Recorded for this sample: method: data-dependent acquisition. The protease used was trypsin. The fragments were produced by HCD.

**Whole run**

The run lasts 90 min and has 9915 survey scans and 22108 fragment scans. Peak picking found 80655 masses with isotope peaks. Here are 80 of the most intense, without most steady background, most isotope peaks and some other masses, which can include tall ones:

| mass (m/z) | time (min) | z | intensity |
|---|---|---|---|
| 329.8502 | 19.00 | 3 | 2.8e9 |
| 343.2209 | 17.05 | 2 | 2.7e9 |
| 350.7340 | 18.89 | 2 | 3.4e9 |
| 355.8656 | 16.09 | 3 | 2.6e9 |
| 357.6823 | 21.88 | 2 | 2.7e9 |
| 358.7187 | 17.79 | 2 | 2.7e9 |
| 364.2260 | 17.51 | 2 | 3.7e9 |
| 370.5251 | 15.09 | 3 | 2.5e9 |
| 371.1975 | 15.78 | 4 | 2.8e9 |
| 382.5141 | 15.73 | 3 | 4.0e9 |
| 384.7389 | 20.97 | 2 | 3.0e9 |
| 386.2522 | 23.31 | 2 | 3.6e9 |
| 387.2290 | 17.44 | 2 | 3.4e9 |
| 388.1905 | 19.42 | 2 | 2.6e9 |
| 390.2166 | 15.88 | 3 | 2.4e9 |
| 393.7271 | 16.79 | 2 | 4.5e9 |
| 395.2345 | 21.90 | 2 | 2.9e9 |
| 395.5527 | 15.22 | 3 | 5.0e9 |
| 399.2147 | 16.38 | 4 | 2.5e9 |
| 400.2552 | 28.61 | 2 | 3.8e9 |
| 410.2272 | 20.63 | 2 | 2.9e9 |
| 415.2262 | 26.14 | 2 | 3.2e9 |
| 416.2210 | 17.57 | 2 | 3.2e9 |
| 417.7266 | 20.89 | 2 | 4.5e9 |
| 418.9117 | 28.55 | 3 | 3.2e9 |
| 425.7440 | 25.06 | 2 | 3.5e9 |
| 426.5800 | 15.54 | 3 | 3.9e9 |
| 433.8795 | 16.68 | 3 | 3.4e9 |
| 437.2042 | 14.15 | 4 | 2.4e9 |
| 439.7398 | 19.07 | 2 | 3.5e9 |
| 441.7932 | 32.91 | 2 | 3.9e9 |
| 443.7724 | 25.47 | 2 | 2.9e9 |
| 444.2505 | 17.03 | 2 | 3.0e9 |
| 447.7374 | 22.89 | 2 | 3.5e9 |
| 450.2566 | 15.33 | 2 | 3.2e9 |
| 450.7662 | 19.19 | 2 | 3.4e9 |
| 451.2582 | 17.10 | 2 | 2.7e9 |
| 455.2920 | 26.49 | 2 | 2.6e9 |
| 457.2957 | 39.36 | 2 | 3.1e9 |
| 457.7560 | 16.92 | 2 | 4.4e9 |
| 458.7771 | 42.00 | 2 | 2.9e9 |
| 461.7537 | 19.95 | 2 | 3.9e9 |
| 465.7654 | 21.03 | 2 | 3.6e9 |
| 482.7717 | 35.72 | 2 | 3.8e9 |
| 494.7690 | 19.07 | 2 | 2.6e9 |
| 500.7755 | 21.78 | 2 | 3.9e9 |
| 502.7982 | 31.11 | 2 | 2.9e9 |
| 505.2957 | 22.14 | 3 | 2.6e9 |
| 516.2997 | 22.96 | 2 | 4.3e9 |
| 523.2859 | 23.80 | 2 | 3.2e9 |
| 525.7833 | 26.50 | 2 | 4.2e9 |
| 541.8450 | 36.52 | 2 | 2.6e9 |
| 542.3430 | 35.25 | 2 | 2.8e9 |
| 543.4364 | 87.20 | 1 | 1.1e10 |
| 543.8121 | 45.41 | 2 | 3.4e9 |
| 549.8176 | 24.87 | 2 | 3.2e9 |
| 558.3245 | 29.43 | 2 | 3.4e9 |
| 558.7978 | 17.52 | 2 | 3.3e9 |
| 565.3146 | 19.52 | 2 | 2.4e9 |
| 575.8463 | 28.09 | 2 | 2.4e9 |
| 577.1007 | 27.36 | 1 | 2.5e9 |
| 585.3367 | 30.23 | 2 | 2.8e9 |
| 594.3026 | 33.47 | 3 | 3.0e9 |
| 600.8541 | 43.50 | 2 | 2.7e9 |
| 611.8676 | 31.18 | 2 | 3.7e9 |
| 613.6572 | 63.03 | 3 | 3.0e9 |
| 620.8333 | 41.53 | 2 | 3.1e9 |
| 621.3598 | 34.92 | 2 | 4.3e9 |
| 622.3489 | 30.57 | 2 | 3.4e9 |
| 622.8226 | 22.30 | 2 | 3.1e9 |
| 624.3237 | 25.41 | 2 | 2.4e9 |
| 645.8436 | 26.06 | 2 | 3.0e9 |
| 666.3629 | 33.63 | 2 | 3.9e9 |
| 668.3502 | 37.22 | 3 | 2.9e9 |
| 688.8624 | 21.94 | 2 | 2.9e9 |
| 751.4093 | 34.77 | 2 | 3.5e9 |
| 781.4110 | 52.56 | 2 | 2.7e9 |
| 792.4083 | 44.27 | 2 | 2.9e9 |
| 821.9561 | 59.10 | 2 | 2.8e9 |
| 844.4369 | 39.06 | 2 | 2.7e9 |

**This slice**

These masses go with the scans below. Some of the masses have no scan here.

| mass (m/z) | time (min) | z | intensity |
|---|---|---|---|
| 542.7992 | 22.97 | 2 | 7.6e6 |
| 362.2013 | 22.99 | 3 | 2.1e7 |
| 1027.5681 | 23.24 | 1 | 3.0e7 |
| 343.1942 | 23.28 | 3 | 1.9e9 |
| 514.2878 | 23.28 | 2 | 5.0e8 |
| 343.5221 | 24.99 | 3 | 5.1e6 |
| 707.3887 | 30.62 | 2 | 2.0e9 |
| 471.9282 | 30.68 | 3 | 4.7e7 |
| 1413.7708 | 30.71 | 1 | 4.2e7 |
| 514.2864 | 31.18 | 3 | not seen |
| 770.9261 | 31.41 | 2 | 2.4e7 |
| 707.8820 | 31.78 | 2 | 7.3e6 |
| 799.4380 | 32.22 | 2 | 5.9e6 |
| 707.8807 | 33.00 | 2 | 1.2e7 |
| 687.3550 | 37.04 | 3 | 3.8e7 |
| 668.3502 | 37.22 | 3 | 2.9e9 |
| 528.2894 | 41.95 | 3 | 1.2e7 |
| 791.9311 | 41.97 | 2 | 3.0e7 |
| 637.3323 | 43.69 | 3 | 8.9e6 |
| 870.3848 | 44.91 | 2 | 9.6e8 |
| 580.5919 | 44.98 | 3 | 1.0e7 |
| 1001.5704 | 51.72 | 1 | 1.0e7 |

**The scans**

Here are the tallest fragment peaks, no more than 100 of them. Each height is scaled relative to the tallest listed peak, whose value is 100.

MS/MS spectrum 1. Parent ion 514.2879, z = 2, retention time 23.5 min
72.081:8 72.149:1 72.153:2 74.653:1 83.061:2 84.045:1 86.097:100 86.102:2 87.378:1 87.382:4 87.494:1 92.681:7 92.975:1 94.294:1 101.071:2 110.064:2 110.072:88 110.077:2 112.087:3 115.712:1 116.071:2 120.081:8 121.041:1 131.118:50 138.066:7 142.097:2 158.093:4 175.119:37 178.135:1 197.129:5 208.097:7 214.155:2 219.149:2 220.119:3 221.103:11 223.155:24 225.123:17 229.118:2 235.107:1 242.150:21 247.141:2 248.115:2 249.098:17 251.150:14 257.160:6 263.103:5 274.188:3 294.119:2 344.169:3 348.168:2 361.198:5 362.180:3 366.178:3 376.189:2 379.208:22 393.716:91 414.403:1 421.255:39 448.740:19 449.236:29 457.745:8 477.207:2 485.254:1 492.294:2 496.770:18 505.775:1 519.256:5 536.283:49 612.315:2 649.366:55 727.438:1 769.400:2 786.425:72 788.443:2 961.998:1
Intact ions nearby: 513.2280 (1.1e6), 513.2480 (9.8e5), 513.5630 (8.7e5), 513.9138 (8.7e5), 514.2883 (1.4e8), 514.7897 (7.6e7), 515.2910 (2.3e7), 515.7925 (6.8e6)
Sequence: LQHIDFVR
Probability: 99%
Labelled peaks: 175.119: y1 | 274.188: y2 | 421.255: y3 | 536.283: y4 | 649.366: y5 | 786.425: y6 | 393.716: y6^2 | 457.745: y7^2 | 242.150: b2 | 379.208: b3 | 492.294: b4 | 158.093: y1-17 | 257.160: y2-17 | 519.256: y4-17 | 769.400: y6-17 | 448.740: y7-18^2 | 449.236: y7-17^2 | 225.123: b2-17 | 361.198: b3-18 | 362.180: b3-17 | 214.155: a2 | 505.775: p-17^2 | 223.155: internal HI-28 | 229.118: internal ID | 235.107: internal DF-28 | 251.150: internal HI | 263.103: internal DF | 366.178: internal HID | 376.189: internal IDF | 72.081: imm. V | 84.045: imm. Q-17 | 86.097: imm. L/I | 101.071: imm. Q | 110.072: imm. H | 112.087: imm. R-17 | 120.081: imm. F

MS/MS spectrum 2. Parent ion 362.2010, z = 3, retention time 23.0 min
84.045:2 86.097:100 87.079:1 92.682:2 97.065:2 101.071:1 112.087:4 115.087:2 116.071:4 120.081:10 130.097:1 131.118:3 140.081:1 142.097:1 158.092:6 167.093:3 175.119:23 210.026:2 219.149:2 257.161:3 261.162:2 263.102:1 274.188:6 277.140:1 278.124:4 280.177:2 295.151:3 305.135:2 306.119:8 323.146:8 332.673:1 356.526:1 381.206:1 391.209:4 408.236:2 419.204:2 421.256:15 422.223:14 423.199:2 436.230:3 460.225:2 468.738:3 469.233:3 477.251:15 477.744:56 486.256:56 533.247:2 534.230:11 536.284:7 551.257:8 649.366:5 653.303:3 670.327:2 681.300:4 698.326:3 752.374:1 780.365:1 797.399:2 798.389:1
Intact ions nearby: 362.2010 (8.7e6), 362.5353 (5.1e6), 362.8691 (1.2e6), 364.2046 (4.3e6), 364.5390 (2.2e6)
Against scan 1, the neutral mass is about 57.02 Da heavier. Shared peaks include that scan's y1, y2, y3, y4 and y5. Shifted by that mass, divided by the ion's charge: that scan's b3 to 436.230, y6^2 to 422.223, y7^2 to 486.256.
Sequence: LQH(+57.02)IDFVR
Probability: 90%
Labelled peaks: 175.119: y1 | 274.188: y2 | 421.256: y3 | 536.284: y4 | 649.366: y5 | 422.223: y6^2 | 486.256: y7^2 | 436.230: b3 | 332.673: b5^2 | 158.092: y1-17 | 257.161: y2-17 | 477.251: y7-18^2 | 477.744: y7-17^2 | 419.204: b3-17 | 408.236: a3 | 356.526: p-17^3 | 263.102: internal DF | 295.151: internal QH(+57.02)-28 | 323.146: internal QH(+57.02) | 423.199: internal H(+57.02)ID | 551.257: internal QH(+57.02)ID | 84.045: imm. Q-17 | 86.097: imm. L/I | 101.071: imm. Q | 112.087: imm. R-17 | 120.081: imm. F

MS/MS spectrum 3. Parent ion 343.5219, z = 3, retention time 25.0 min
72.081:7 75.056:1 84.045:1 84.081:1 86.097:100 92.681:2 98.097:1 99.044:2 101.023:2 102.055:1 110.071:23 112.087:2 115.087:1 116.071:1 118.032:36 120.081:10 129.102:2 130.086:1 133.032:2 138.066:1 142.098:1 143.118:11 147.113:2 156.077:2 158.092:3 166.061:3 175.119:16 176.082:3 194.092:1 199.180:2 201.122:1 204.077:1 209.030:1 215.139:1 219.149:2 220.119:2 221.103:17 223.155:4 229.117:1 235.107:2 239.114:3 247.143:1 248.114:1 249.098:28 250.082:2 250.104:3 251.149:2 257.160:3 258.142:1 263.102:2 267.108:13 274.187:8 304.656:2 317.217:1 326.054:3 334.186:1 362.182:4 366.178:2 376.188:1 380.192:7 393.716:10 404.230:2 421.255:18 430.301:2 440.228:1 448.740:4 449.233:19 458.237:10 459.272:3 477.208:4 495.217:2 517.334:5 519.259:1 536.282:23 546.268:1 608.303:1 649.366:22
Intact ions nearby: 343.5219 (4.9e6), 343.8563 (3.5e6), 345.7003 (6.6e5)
Relative to scan 1, the neutral mass is about 0.98 Da heavier. Shared peaks include scan 1's y1, y2, y3, y4, y5 and y6^2. Moved by the same mass, divided by the ion's charge: scan 1's b3 to 380.192, y7^2 to 458.237.
Sequence: LQ(+0.98)HIDFVR
Probability: 99%
Labelled peaks: 175.119: y1 | 274.187: y2 | 421.255: y3 | 536.282: y4 | 649.366: y5 | 393.716: y6^2 | 458.237: y7^2 | 380.192: b3 | 247.143: b4^2 | 608.303: b5 | 304.656: b5^2 | 158.092: y1-17 | 257.160: y2-17 | 404.230: y3-17 | 519.259: y4-17 | 449.233: y7-18^2 | 362.182: b3-18 | 215.139: a2 | 201.122: internal ID-28 | 223.155: internal HI-28 | 229.117: internal ID | 235.107: internal DF-28 | 239.114: internal Q(+0.98)H-28 | 251.149: internal HI | 263.102: internal DF | 267.108: internal Q(+0.98)H | 366.178: internal HID | 376.188: internal IDF | 495.217: internal Q(+0.98)HID | 72.081: imm. V | 86.097: imm. L/I | 110.071: imm. H | 112.087: imm. R-17 | 120.081: imm. F

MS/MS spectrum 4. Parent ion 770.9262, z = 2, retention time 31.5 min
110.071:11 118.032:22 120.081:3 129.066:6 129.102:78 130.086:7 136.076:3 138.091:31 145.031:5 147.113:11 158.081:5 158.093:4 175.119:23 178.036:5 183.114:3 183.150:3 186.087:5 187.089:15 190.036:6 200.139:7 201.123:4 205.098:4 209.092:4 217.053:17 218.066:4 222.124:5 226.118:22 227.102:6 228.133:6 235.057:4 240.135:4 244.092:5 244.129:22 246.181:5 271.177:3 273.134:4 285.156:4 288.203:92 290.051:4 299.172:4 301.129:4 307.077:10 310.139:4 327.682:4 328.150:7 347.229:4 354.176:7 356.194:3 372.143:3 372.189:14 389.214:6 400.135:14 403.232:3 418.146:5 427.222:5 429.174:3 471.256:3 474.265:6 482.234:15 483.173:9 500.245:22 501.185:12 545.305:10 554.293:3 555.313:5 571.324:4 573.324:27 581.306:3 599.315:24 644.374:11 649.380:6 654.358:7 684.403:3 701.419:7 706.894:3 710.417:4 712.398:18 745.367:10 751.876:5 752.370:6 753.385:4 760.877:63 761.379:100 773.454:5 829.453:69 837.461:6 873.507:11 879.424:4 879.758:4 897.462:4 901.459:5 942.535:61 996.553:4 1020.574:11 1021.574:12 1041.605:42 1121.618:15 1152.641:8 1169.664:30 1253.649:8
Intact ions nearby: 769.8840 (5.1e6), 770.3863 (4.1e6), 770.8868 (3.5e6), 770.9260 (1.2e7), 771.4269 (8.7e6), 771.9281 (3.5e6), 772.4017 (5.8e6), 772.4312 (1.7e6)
Sequence: GADKQVIGQVAADLR
Probability: 99%
Labelled peaks: 175.119: y1 | 288.203: y2 | 403.232: y3 | 474.265: y4 | 545.305: y5 | 644.374: y6 | 829.453: y8 | 942.535: y9 | 1041.605: y10 | 1169.664: y11 | 649.380: y12^2 | 706.894: y13^2 | 129.066: b2 | 244.092: b3 | 372.189: b4 | 500.245: b5 | 599.315: b6 | 712.398: b7 | 996.553: b10 | 1253.649: b13 | 158.093: y1-17 | 271.177: y2-17 | 1152.641: y11-17 | 354.176: b4-18 | 482.234: b5-18 | 581.306: b6-18 | 571.324: a6 | 684.403: a7 | 285.156: internal GQV | 299.172: internal IGQ | 356.194: internal GQVA | 471.256: internal DKQV

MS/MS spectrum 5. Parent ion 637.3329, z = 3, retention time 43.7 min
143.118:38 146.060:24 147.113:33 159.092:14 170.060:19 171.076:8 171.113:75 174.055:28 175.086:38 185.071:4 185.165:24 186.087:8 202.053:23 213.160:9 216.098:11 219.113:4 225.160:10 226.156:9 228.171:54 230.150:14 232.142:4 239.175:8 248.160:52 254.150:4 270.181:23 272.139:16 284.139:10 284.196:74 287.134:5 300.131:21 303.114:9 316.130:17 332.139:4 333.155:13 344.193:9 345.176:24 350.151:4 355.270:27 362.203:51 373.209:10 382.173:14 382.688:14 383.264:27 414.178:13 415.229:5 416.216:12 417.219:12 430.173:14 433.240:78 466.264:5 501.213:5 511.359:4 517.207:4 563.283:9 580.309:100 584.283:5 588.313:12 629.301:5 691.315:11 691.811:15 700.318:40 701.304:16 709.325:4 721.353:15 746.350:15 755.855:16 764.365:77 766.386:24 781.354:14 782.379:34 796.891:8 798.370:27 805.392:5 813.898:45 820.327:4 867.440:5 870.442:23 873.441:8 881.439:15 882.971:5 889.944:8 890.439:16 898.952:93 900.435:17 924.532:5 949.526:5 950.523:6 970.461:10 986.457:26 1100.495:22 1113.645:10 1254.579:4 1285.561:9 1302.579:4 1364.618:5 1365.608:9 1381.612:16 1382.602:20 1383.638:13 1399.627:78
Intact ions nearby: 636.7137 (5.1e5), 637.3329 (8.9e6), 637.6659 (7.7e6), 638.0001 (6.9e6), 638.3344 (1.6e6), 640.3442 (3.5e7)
Sequence: LGIVKPW(+31.99)NSTWYANTK
Probability: 85%
Labelled peaks: 147.113: y1 | 248.160: y2 | 362.203: y3 | 433.240: y4 | 782.379: y6 | 970.461: y8 | 1302.579: y10 | 1399.627: y11 | 700.318: y11^2 | 764.365: y12^2 | 813.898: y13^2 | 870.442: y14^2 | 898.952: y15^2 | 171.113: b2 | 284.196: b3 | 383.264: b4 | 511.359: b5 | 230.150: y2-18 | 344.193: y3-18 | 345.176: y3-17 | 415.229: y4-18 | 416.216: y4-17 | 382.688: y6-18^2 | 1381.612: y11-18 | 1382.602: y11-17 | 691.315: y11-18^2 | 755.855: y12-17^2 | 805.392: y13-17^2 | 889.944: y15-18^2 | 890.439: y15-17^2 | 766.386: b13-17^2 | 873.441: b15-18^2 | 143.118: a2 | 355.270: a4 | 185.165: internal IV-28 | 186.087: internal AN | 213.160: internal IV | 216.098: internal NT | 226.156: internal KP | 228.171: internal VK | 270.181: internal GIV | 287.134: internal ANT | 316.130: internal PW(+31.99) | 350.151: internal WY | 430.173: internal PW(+31.99)N | 517.207: internal PW(+31.99)NS | 159.092: imm. W | 691.811: y11-18^2 13C

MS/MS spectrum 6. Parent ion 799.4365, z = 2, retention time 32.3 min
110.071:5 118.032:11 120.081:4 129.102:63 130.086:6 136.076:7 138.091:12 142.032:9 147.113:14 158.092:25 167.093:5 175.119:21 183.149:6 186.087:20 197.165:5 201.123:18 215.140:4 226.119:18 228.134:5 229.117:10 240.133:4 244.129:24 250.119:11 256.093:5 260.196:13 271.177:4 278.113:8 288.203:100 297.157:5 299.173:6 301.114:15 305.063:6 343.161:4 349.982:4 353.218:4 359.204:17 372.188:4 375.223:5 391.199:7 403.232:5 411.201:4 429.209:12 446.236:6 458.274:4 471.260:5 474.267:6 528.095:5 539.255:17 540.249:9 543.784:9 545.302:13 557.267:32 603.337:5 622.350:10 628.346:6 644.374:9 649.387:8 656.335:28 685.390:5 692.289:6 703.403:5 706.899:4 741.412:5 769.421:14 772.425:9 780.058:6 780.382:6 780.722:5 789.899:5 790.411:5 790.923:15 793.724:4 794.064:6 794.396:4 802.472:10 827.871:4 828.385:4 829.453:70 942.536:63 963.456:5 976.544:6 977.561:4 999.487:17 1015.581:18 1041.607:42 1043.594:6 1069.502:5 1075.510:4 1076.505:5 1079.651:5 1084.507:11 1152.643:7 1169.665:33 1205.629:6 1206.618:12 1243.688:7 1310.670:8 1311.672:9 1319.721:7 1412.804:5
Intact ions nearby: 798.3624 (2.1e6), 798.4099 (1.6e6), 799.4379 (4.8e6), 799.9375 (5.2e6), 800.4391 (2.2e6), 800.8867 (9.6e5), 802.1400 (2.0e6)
Relative to scan 4, this peptide measures about 57.02 Da heavier. The peaks in common include that scan's y5, y6, y8, y9, y10, y11, y12^2 and y13^2. Shifted by that mass: that scan's b2 to 186.087, b3 to 301.114, b4 to 429.209, b5 to 557.267, b6 to 656.335.
Sequence: (+57.02)-GADKQVIGQVAADLR
Probability: 75%
Labelled peaks: 175.119: y1 | 288.203: y2 | 403.232: y3 | 474.267: y4 | 545.302: y5 | 644.374: y6 | 772.425: y7 | 829.453: y8 | 942.536: y9 | 1041.607: y10 | 1169.665: y11 | 649.387: y12^2 | 706.899: y13^2 | 186.087: b2 | 301.114: b3 | 429.209: b4 | 557.267: b5 | 656.335: b6 | 769.421: b7 | 1310.670: b13 | 271.177: y2-17 | 1152.643: y11-17 | 411.201: b4-18 | 539.255: b5-18 | 158.092: a2 | 628.346: a6 | 790.923: p-17^2 | 201.123: internal DL-28 | 228.134: internal QV | 229.117: internal DL | 244.129: internal DK | 299.173: internal IGQ | 372.188: internal DKQ | 471.260: internal DKQV | 1311.672: b13 13C

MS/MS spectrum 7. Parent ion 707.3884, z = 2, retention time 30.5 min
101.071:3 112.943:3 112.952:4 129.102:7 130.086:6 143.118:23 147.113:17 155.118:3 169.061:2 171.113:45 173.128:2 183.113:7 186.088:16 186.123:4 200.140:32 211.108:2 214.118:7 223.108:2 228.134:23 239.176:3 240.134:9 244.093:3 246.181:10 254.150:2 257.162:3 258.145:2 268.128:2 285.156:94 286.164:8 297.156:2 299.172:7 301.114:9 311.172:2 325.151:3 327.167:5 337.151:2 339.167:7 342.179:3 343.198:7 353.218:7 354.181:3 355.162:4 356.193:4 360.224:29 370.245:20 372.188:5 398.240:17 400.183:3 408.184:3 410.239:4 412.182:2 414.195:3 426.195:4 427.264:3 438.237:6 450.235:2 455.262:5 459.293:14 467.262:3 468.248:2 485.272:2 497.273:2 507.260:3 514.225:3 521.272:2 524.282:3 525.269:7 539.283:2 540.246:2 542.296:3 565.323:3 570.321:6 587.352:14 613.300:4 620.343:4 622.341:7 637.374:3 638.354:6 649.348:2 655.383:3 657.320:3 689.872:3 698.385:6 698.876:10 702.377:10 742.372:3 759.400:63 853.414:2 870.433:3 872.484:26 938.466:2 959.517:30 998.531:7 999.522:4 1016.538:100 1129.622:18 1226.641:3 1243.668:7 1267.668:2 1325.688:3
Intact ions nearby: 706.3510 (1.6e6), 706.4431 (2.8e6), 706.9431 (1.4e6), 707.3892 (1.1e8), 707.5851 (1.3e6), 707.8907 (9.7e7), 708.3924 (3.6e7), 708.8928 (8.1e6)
Sequence: VANLGSLGDQVNVK
Probability: 99%
Labelled peaks: 147.113: y1 | 246.181: y2 | 360.224: y3 | 459.293: y4 | 587.352: y5 | 702.377: y6 | 759.400: y7 | 872.484: y8 | 959.517: y9 | 1016.538: y10 | 1129.622: y11 | 1243.668: y12 | 622.341: y12^2 | 171.113: b2 | 285.156: b3 | 398.240: b4 | 455.262: b5 | 542.296: b6 | 655.383: b7 | 1267.668: b13 | 129.102: y1-18 | 130.086: y1-17 | 343.198: y3-17 | 570.321: y5-17 | 742.372: y7-17 | 998.531: y10-18 | 1226.641: y12-17 | 649.348: y13-17^2 | 268.128: b3-17 | 438.237: b5-17 | 524.282: b6-18 | 525.269: b6-17 | 637.374: b7-18 | 638.354: b7-17 | 938.466: b10-17 | 143.118: a2 | 257.162: a3 | 370.245: a4 | 427.264: a5 | 698.385: p-18^2 | 698.876: p-17^2 | 186.088: internal AN | 186.123: internal VN-28 | 200.140: internal NL-28 | 214.118: internal VN | 228.134: internal NL | 240.134: internal LGS-18 | 244.093: internal DQ | 258.145: internal LGS | 299.172: internal ANL | 301.114: internal GDQ | 342.179: internal QVN | 356.193: internal ANLG | 372.188: internal NLGS | 400.183: internal GDQV | 414.195: internal LGDQ | 101.071: imm. Q

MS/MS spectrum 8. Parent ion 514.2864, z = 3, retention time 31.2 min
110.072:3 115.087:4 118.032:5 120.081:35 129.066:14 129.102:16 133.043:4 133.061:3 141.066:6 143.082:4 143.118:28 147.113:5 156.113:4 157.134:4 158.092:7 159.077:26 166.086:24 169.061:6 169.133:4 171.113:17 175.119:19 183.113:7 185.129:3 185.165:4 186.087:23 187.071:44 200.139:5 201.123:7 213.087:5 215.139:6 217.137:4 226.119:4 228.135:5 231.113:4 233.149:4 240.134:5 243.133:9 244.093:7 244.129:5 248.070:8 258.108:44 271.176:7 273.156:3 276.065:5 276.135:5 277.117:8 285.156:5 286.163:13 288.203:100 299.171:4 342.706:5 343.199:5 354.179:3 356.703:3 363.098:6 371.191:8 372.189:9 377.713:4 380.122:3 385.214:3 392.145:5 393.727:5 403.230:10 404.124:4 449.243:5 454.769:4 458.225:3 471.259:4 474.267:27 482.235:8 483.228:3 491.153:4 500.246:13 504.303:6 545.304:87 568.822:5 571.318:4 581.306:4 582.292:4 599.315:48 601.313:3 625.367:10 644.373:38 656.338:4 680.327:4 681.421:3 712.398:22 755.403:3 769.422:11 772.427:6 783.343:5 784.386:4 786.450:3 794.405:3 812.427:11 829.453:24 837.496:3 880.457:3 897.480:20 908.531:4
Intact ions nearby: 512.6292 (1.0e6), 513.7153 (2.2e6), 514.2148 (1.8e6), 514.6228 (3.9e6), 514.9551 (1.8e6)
The same neutral mass as scan 4, in a different charge state and at about the same time. The peaks in common include scan 4's b7, y1, y2, y3, y4, y5, y6 and y8.
Sequence: GADKQVIGQVAADLR
Probability: 99%
Labelled peaks: 175.119: y1 | 288.203: y2 | 403.230: y3 | 474.267: y4 | 545.304: y5 | 273.156: y5^2 | 644.373: y6 | 772.427: y7 | 829.453: y8 | 129.066: b2 | 244.093: b3 | 372.189: b4 | 500.246: b5 | 599.315: b6 | 712.398: b7 | 356.703: b7^2 | 769.422: b8 | 385.214: b8^2 | 897.480: b9 | 449.243: b9^2 | 158.092: y1-17 | 271.176: y2-17 | 755.403: y7-17 | 377.713: y7-18^2 | 812.427: y8-17 | 354.179: b4-18 | 482.235: b5-18 | 581.306: b6-18 | 582.292: b6-17 | 880.457: b9-17 | 571.318: a6 | 115.087: internal AA-28 | 143.082: internal AA | 143.118: internal IG-28 | 159.077: internal AD-28 | 171.113: internal IG | 186.087: internal GQ | 187.071: internal AD | 200.139: internal QV-28 | 228.135: internal QV | 244.129: internal DK | 258.108: internal AAD | 285.156: internal GQV | 299.171: internal IGQ | 371.191: internal AADL | 471.259: internal DKQV

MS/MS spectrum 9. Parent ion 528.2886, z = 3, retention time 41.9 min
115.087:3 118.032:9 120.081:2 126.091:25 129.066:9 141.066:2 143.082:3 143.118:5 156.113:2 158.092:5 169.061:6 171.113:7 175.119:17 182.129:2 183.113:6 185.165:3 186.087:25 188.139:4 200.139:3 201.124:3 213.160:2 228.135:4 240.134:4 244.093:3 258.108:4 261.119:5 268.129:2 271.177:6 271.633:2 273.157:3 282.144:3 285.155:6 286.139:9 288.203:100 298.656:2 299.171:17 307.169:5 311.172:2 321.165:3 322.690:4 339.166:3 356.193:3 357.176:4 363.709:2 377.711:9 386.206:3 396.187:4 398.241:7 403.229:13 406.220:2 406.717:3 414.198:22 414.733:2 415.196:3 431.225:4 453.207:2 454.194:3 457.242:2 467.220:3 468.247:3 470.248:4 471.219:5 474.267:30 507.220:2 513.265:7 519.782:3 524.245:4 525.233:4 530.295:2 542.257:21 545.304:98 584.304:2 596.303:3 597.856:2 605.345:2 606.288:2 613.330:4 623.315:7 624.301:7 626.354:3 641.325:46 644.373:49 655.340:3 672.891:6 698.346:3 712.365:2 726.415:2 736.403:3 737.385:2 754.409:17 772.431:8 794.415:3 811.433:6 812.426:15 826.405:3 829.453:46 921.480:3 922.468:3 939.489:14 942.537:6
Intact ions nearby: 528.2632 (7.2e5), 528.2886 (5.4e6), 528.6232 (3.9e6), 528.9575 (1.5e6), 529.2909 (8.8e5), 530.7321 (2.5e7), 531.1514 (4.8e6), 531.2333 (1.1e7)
Against scan 4, this peptide measures about 42.01 Da heavier. The peaks in common include scan 4's y1, y2, y3, y4, y5, y6, y8 and y9. Shifted by that mass: that scan's b4 to 414.198, b5 to 542.257, b6 to 641.325, b7 to 754.409.
Sequence: GADK(+42.01)QVIGQVAADLR
Probability: 75%
Lower-ranked matches: (+42.01)-GADKQVIGQVAADLR [5%]
Labelled peaks, assuming the first: 175.119: y1 | 288.203: y2 | 403.229: y3 | 474.267: y4 | 545.304: y5 | 273.157: y5^2 | 644.373: y6 | 322.690: y6^2 | 772.431: y7 | 829.453: y8 | 942.537: y9 | 129.066: b2 | 244.093: b3 | 414.198: b4 | 542.257: b5 | 271.633: b5^2 | 641.325: b6 | 321.165: b6^2 | 754.409: b7 | 377.711: b7^2 | 811.433: b8 | 406.220: b8^2 | 939.489: b9 | 470.248: b9^2 | 519.782: b10^2 | 158.092: y1-17 | 271.177: y2-17 | 386.206: y3-17 | 457.242: y4-17 | 812.426: y8-17 | 406.717: y8-17^2 | 396.187: b4-18 | 524.245: b5-18 | 525.233: b5-17 | 623.315: b6-18 | 624.301: b6-17 | 736.403: b7-18 | 737.385: b7-17 | 921.480: b9-18 | 922.468: b9-17 | 613.330: a6 | 726.415: a7 | 115.087: internal AA-28 | 143.082: internal AA | 171.113: internal IG | 185.165: internal VI-28 | 186.087: internal GQ | 200.139: internal QV-28 | 213.160: internal VI | 228.135: internal QV | 258.108: internal AAD | 285.155: internal GQV | 286.139: internal DK(+42.01) | 299.171: internal K(+42.01)Q | 356.193: internal GQVA | 357.176: internal ADK(+42.01) | 398.241: internal K(+42.01)QV | 513.265: internal DK(+42.01)QV | 126.091: imm. K(ac)-17 | 143.118: imm. K(ac)

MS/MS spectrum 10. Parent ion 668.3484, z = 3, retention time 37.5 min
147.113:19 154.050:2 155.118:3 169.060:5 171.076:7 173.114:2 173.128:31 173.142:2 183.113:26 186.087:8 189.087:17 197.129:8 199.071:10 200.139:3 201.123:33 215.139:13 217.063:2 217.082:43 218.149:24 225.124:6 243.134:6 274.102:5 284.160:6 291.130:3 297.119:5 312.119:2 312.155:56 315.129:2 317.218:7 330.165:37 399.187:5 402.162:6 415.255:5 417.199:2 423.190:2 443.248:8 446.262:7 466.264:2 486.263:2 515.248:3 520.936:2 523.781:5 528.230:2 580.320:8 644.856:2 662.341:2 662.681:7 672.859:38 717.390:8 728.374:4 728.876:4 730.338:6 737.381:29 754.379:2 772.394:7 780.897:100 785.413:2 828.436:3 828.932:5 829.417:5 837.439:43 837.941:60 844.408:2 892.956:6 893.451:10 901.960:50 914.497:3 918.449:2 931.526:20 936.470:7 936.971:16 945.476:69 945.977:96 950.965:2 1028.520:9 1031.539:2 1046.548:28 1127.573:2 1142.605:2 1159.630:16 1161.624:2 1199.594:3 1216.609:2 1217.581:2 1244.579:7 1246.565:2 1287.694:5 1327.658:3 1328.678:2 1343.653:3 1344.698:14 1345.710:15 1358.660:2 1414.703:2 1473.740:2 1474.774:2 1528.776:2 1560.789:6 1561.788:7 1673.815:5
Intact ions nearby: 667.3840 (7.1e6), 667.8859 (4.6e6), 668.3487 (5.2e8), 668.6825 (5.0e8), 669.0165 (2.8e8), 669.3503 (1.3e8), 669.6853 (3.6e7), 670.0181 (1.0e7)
Sequence: ISELSEGQIDTLRDEVAK
Probability: 99%
Labelled peaks: 147.113: y1 | 218.149: y2 | 317.218: y3 | 446.262: y4 | 717.390: y6 | 931.526: y8 | 466.264: y8^2 | 1046.548: y9 | 523.781: y9^2 | 1159.630: y10 | 580.320: y10^2 | 1287.694: y11 | 672.859: y12^2 | 737.381: y13^2 | 1560.789: y14 | 780.897: y14^2 | 837.439: y15^2 | 901.960: y16^2 | 945.476: y17^2 | 201.123: b2 | 330.165: b3 | 443.248: b4 | 844.408: b8 | 893.451: b16^2 | 200.139: y2-18 | 914.497: y8-17 | 1142.605: y10-17 | 728.374: y13-18^2 | 828.436: y15-18^2 | 828.932: y15-17^2 | 892.956: y16-18^2 | 936.470: y17-18^2 | 936.971: y17-17^2 | 183.113: b2-18 | 312.155: b3-18 | 173.128: a2 | 415.255: a4 | 662.341: p-18^3 | 186.087: internal GQ | 189.087: internal SE-28 | 197.129: internal TL-18 | 199.071: internal SE-18 | 215.139: internal TL | 217.082: internal SE | 225.124: internal EL-18 | 243.134: internal EL | 274.102: internal SEG | 297.119: internal EGQ-18 | 315.129: internal EGQ | 402.162: internal SEGQ | 417.199: internal SELS | 728.876: y13-18^2 13C | 837.941: y15^2 13C | 945.977: y17^2 13C | 1561.788: y14 13C

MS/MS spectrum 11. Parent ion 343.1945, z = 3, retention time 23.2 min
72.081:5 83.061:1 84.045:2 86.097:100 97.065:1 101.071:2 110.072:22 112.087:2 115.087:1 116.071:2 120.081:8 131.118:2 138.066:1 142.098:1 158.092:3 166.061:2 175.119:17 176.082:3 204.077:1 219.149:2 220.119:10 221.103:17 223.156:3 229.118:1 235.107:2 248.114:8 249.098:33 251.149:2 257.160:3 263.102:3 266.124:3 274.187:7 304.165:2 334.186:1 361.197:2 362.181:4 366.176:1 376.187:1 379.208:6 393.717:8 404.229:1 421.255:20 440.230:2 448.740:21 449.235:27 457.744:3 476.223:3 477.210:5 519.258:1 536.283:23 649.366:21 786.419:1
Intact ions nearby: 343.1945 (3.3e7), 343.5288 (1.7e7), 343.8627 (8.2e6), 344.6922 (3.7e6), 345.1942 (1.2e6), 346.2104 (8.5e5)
The same neutral mass as scan 1, in a different charge state and at about the same time. The peaks in common include scan 1's y1, y2, y3, y4, y5, y6, y6^2 and y7^2.
Sequence: LQHIDFVR
Probability: 99%
Labelled peaks: 175.119: y1 | 274.187: y2 | 421.255: y3 | 536.283: y4 | 649.366: y5 | 786.419: y6 | 393.717: y6^2 | 457.744: y7^2 | 379.208: b3 | 304.165: b5^2 | 158.092: y1-17 | 257.160: y2-17 | 404.229: y3-17 | 519.258: y4-17 | 448.740: y7-18^2 | 449.235: y7-17^2 | 361.197: b3-18 | 362.181: b3-17 | 223.156: internal HI-28 | 229.118: internal ID | 235.107: internal DF-28 | 251.149: internal HI | 263.102: internal DF | 266.124: internal QH | 366.176: internal HID | 376.187: internal IDF | 72.081: imm. V | 84.045: imm. Q-17 | 86.097: imm. L/I | 101.071: imm. Q | 110.072: imm. H | 112.087: imm. R-17 | 120.081: imm. F

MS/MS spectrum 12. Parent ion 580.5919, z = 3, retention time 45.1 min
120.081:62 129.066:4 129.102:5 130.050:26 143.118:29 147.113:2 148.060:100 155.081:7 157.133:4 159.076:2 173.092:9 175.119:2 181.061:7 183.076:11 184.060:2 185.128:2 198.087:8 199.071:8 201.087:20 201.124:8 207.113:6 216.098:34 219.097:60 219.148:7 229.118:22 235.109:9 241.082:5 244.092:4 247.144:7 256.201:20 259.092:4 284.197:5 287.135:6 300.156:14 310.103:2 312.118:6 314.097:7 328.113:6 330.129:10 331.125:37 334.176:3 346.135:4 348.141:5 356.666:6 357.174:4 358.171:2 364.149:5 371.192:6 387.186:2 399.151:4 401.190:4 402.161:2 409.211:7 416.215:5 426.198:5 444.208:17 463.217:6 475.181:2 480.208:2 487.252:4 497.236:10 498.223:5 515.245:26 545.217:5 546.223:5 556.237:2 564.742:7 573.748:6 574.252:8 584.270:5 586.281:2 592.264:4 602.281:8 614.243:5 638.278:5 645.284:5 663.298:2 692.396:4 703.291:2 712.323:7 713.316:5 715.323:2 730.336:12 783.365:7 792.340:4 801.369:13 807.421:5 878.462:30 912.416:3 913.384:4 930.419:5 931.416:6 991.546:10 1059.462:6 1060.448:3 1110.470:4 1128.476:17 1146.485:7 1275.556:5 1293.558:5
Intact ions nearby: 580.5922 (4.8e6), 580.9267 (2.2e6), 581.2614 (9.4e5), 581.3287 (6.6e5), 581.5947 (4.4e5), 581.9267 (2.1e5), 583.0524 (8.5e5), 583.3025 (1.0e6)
Sequence: SQDLASQAEESFVEAE
Probability: 99%
Labelled peaks: 148.060: y1 | 219.097: y2 | 348.141: y3 | 216.098: b2 | 331.125: b3 | 444.208: b4 | 515.245: b5 | 602.281: b6 | 730.336: b7 | 801.369: b8 | 930.419: b9 | 1059.462: b10 | 1146.485: b11 | 1293.558: b12 | 130.050: y1-18 | 201.087: y2-18 | 330.129: y3-18 | 663.298: y6-18 | 792.340: y7-18 | 198.087: b2-18 | 199.071: b2-17 | 314.097: b3-17 | 426.198: b4-18 | 497.236: b5-18 | 498.223: b5-17 | 584.270: b6-18 | 712.323: b7-18 | 713.316: b7-17 | 783.365: b8-18 | 913.384: b9-17 | 1128.476: b11-18 | 1275.556: b12-18 | 416.215: a4 | 487.252: a5 | 157.133: internal LA-28 | 159.076: internal AS | 185.128: internal LA | 201.124: internal DL-28 | 207.113: internal SF-28 | 219.148: internal FV-28 | 229.118: internal DL | 235.109: internal SF | 241.082: internal EE-18 | 244.092: internal QD | 247.144: internal FV | 259.092: internal EE | 287.135: internal ASQ | 300.156: internal DLA | 334.176: internal SFV | 357.174: internal QDL | 358.171: internal ASQA | 364.149: internal ESF | 387.186: internal DLAS | 463.217: internal ESFV | 120.081: imm. F | 931.416: b9 13C

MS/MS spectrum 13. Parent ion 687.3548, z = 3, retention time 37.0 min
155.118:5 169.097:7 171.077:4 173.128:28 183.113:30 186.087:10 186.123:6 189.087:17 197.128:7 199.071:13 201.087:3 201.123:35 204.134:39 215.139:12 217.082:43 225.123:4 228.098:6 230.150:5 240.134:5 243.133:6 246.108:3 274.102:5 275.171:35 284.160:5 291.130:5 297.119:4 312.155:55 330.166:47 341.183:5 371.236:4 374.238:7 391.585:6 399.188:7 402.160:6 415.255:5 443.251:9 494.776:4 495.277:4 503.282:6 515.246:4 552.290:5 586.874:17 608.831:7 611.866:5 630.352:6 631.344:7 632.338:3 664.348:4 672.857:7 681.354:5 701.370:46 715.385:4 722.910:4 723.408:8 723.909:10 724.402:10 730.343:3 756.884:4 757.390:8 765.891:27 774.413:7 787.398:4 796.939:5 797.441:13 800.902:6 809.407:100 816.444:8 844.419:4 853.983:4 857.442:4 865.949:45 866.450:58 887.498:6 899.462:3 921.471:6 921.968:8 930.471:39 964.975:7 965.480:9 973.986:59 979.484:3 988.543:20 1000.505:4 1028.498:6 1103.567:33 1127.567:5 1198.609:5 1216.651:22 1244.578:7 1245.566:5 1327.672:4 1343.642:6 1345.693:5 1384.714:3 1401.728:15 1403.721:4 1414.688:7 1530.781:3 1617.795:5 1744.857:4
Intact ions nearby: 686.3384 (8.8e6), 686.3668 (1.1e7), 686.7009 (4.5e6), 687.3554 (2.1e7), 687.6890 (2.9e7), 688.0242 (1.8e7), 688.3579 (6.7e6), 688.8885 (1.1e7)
Sequence: no peptide assigned

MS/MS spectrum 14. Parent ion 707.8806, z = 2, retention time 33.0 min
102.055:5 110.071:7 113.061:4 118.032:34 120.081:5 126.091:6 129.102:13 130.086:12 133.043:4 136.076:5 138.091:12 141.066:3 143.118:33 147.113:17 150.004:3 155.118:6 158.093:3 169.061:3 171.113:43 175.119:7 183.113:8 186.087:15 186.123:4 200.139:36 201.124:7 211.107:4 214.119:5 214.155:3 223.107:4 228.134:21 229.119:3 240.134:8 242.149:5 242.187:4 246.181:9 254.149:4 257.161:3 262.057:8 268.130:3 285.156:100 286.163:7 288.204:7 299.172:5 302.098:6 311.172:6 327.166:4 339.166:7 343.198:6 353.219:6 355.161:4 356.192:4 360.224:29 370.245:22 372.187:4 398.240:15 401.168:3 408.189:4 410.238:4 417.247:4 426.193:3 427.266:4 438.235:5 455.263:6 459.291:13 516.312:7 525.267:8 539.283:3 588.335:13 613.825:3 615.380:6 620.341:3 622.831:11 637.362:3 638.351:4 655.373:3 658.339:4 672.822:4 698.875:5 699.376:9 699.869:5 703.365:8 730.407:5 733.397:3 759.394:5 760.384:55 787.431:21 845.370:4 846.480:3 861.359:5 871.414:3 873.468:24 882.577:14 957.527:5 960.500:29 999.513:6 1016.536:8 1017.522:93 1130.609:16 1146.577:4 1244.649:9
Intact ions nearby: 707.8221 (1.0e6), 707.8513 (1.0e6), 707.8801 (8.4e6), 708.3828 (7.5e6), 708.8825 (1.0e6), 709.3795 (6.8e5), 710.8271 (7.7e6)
Relative to scan 7, this peptide measures about 0.98 Da heavier. Recurring here: scan 7's b3, b4, b5, b7, y1, y2, y3 and y4. Moved by the same mass: that scan's y5 to 588.335, y6 to 703.365, y7 to 760.384, y8 to 873.468, y9 to 960.500.
Sequence: VANLGSLGDQ(+0.98)VNVK
Probability: 99%
Labelled peaks: 147.113: y1 | 246.181: y2 | 360.224: y3 | 459.291: y4 | 588.335: y5 | 703.365: y6 | 760.384: y7 | 873.468: y8 | 960.500: y9 | 1017.522: y10 | 1130.609: y11 | 1244.649: y12 | 622.831: y12^2 | 171.113: b2 | 285.156: b3 | 398.240: b4 | 455.263: b5 | 655.373: b7 | 129.102: y1-18 | 130.086: y1-17 | 343.198: y3-17 | 999.513: y10-18 | 613.825: y12-18^2 | 268.130: b3-17 | 438.235: b5-17 | 525.267: b6-17 | 637.362: b7-18 | 638.351: b7-17 | 143.118: a2 | 257.161: a3 | 370.245: a4 | 427.266: a5 | 698.875: p-18^2 | 158.093: internal AN-28 | 183.113: internal SL-18 | 186.087: internal AN | 186.123: internal VN-28 | 200.139: internal NL-28 | 201.124: internal SL | 214.119: internal VN | 228.134: internal NL | 229.119: internal Q(+0.98)V | 299.172: internal ANL | 302.098: internal GDQ(+0.98) | 356.192: internal ANLG | 372.187: internal NLGS | 401.168: internal GDQ(+0.98)V

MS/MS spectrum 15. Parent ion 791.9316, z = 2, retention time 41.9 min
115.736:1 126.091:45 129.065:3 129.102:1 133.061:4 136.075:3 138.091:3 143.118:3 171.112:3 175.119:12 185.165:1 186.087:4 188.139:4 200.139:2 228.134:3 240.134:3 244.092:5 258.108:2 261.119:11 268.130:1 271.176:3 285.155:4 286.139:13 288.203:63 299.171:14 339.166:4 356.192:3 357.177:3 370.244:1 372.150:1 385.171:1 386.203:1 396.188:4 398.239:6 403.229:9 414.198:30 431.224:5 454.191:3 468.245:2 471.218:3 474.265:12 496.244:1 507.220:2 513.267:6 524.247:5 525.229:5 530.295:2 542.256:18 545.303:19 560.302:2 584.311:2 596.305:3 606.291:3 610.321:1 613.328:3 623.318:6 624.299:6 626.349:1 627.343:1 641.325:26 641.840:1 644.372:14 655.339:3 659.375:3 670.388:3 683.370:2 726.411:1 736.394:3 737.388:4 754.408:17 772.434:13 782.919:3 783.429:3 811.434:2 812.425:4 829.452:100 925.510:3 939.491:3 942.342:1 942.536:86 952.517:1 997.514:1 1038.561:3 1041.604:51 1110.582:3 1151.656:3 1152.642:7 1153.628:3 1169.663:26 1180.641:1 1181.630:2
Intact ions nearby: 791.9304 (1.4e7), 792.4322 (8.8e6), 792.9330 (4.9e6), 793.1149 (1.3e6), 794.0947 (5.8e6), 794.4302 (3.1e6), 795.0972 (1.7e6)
Relative to scan 4, this peptide measures about 42.01 Da heavier. Shared peaks include scan 4's y3, y4, y5, y6, y8, y9, y10 and y11. Shifted by that mass: scan 4's b4 to 414.198, b5 to 542.256, b6 to 641.325, b7 to 754.408, b10 to 1038.561.
Sequence: GADK(+42.01)QVIGQVAADLR
Probability: 90%
Labelled peaks: 175.119: y1 | 288.203: y2 | 403.229: y3 | 474.265: y4 | 545.303: y5 | 644.372: y6 | 772.434: y7 | 829.452: y8 | 942.536: y9 | 1041.604: y10 | 1169.663: y11 | 670.388: y12^2 | 129.065: b2 | 244.092: b3 | 414.198: b4 | 542.256: b5 | 641.325: b6 | 754.408: b7 | 811.434: b8 | 939.491: b9 | 1038.561: b10 | 1180.641: b12 | 271.176: y2-17 | 386.203: y3-17 | 627.343: y6-17 | 812.425: y8-17 | 925.510: y9-17 | 1151.656: y11-18 | 1152.642: y11-17 | 396.188: b4-18 | 524.247: b5-18 | 525.229: b5-17 | 623.318: b6-18 | 624.299: b6-17 | 736.394: b7-18 | 737.388: b7-17 | 613.328: a6 | 726.411: a7 | 782.919: p-18^2 | 171.112: internal IG | 186.087: internal GQ | 200.139: internal QV-28 | 228.134: internal QV | 258.108: internal AAD | 285.155: internal GQV | 286.139: internal DK(+42.01) | 299.171: internal K(+42.01)Q | 356.192: internal GQVA | 357.177: internal ADK(+42.01) | 398.239: internal K(+42.01)QV | 513.267: internal DK(+42.01)QV | 126.091: imm. K(ac)-17 | 143.118: imm. K(ac)

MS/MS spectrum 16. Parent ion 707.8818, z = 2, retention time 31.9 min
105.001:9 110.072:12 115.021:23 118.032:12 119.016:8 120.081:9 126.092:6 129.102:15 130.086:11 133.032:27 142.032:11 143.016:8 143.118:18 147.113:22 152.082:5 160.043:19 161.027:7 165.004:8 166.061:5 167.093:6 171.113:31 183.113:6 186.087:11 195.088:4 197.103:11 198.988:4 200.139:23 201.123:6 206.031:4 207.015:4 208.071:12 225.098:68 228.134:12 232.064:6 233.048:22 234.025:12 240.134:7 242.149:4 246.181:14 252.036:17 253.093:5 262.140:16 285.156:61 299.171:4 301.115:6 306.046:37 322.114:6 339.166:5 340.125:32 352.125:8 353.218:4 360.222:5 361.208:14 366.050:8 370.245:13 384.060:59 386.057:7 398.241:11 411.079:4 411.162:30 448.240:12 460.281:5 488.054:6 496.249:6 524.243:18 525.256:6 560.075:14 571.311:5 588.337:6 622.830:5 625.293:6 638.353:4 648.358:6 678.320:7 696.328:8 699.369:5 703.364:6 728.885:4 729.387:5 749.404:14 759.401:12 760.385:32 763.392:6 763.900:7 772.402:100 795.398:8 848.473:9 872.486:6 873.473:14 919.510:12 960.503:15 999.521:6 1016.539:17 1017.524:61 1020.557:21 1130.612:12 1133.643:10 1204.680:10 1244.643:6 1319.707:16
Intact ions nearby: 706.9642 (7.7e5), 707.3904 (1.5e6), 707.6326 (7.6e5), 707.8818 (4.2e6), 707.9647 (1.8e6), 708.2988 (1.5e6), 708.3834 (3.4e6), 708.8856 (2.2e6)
Same precursor as scan 14. A modification may sit on another residue here, which would move the fragments between the two sites. The peaks in common include scan 14's y6, y7, y8, y9, y10, y11, y12 and y12^2.
Sequence: VANLGSLGDQVN(+0.98)VK
Probability: 98%
Labelled peaks: 147.113: y1 | 246.181: y2 | 361.208: y3 | 460.281: y4 | 588.337: y5 | 703.364: y6 | 760.385: y7 | 873.473: y8 | 960.503: y9 | 1017.524: y10 | 1130.612: y11 | 1244.643: y12 | 622.830: y12^2 | 171.113: b2 | 285.156: b3 | 398.241: b4 | 129.102: y1-18 | 130.086: y1-17 | 571.311: y5-17 | 999.521: y10-18 | 638.353: b7-17 | 143.118: a2 | 370.245: a4 | 699.369: p-17^2 | 299.171: internal ANL | 301.115: internal GDQ

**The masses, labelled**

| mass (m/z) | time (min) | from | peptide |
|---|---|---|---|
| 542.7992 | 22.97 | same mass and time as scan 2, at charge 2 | LQH(+57.02)IDFVR |
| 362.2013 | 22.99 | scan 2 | LQH(+57.02)IDFVR |
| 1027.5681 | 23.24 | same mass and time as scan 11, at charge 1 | LQHIDFVR |
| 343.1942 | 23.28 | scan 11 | LQHIDFVR |
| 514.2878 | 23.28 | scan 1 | LQHIDFVR |
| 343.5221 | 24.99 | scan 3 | LQ(+0.98)HIDFVR |
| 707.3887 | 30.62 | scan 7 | VANLGSLGDQVNVK |
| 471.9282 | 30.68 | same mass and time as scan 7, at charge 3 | VANLGSLGDQVNVK |
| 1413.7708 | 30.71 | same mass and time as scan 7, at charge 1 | VANLGSLGDQVNVK |
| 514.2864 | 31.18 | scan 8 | GADKQVIGQVAADLR |
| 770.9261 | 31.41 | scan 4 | GADKQVIGQVAADLR |
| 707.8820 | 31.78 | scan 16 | VANLGSLGDQVN(+0.98)VK |
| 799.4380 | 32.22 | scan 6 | (+57.02)-GADKQVIGQVAADLR (uncertain) |
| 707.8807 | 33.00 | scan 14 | VANLGSLGDQ(+0.98)VNVK |
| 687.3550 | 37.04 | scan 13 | unknown |
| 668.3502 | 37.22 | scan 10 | ISELSEGQIDTLRDEVAK |
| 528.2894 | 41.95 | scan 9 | GADK(+42.01)QVIGQVAADLR (uncertain) |
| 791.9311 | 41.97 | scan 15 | GADK(+42.01)QVIGQVAADLR |
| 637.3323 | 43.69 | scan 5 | LGIVKPW(+31.99)NSTWYANTK |
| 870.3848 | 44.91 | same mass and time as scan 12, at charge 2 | SQDLASQAEESFVEAE |
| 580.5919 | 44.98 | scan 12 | SQDLASQAEESFVEAE |
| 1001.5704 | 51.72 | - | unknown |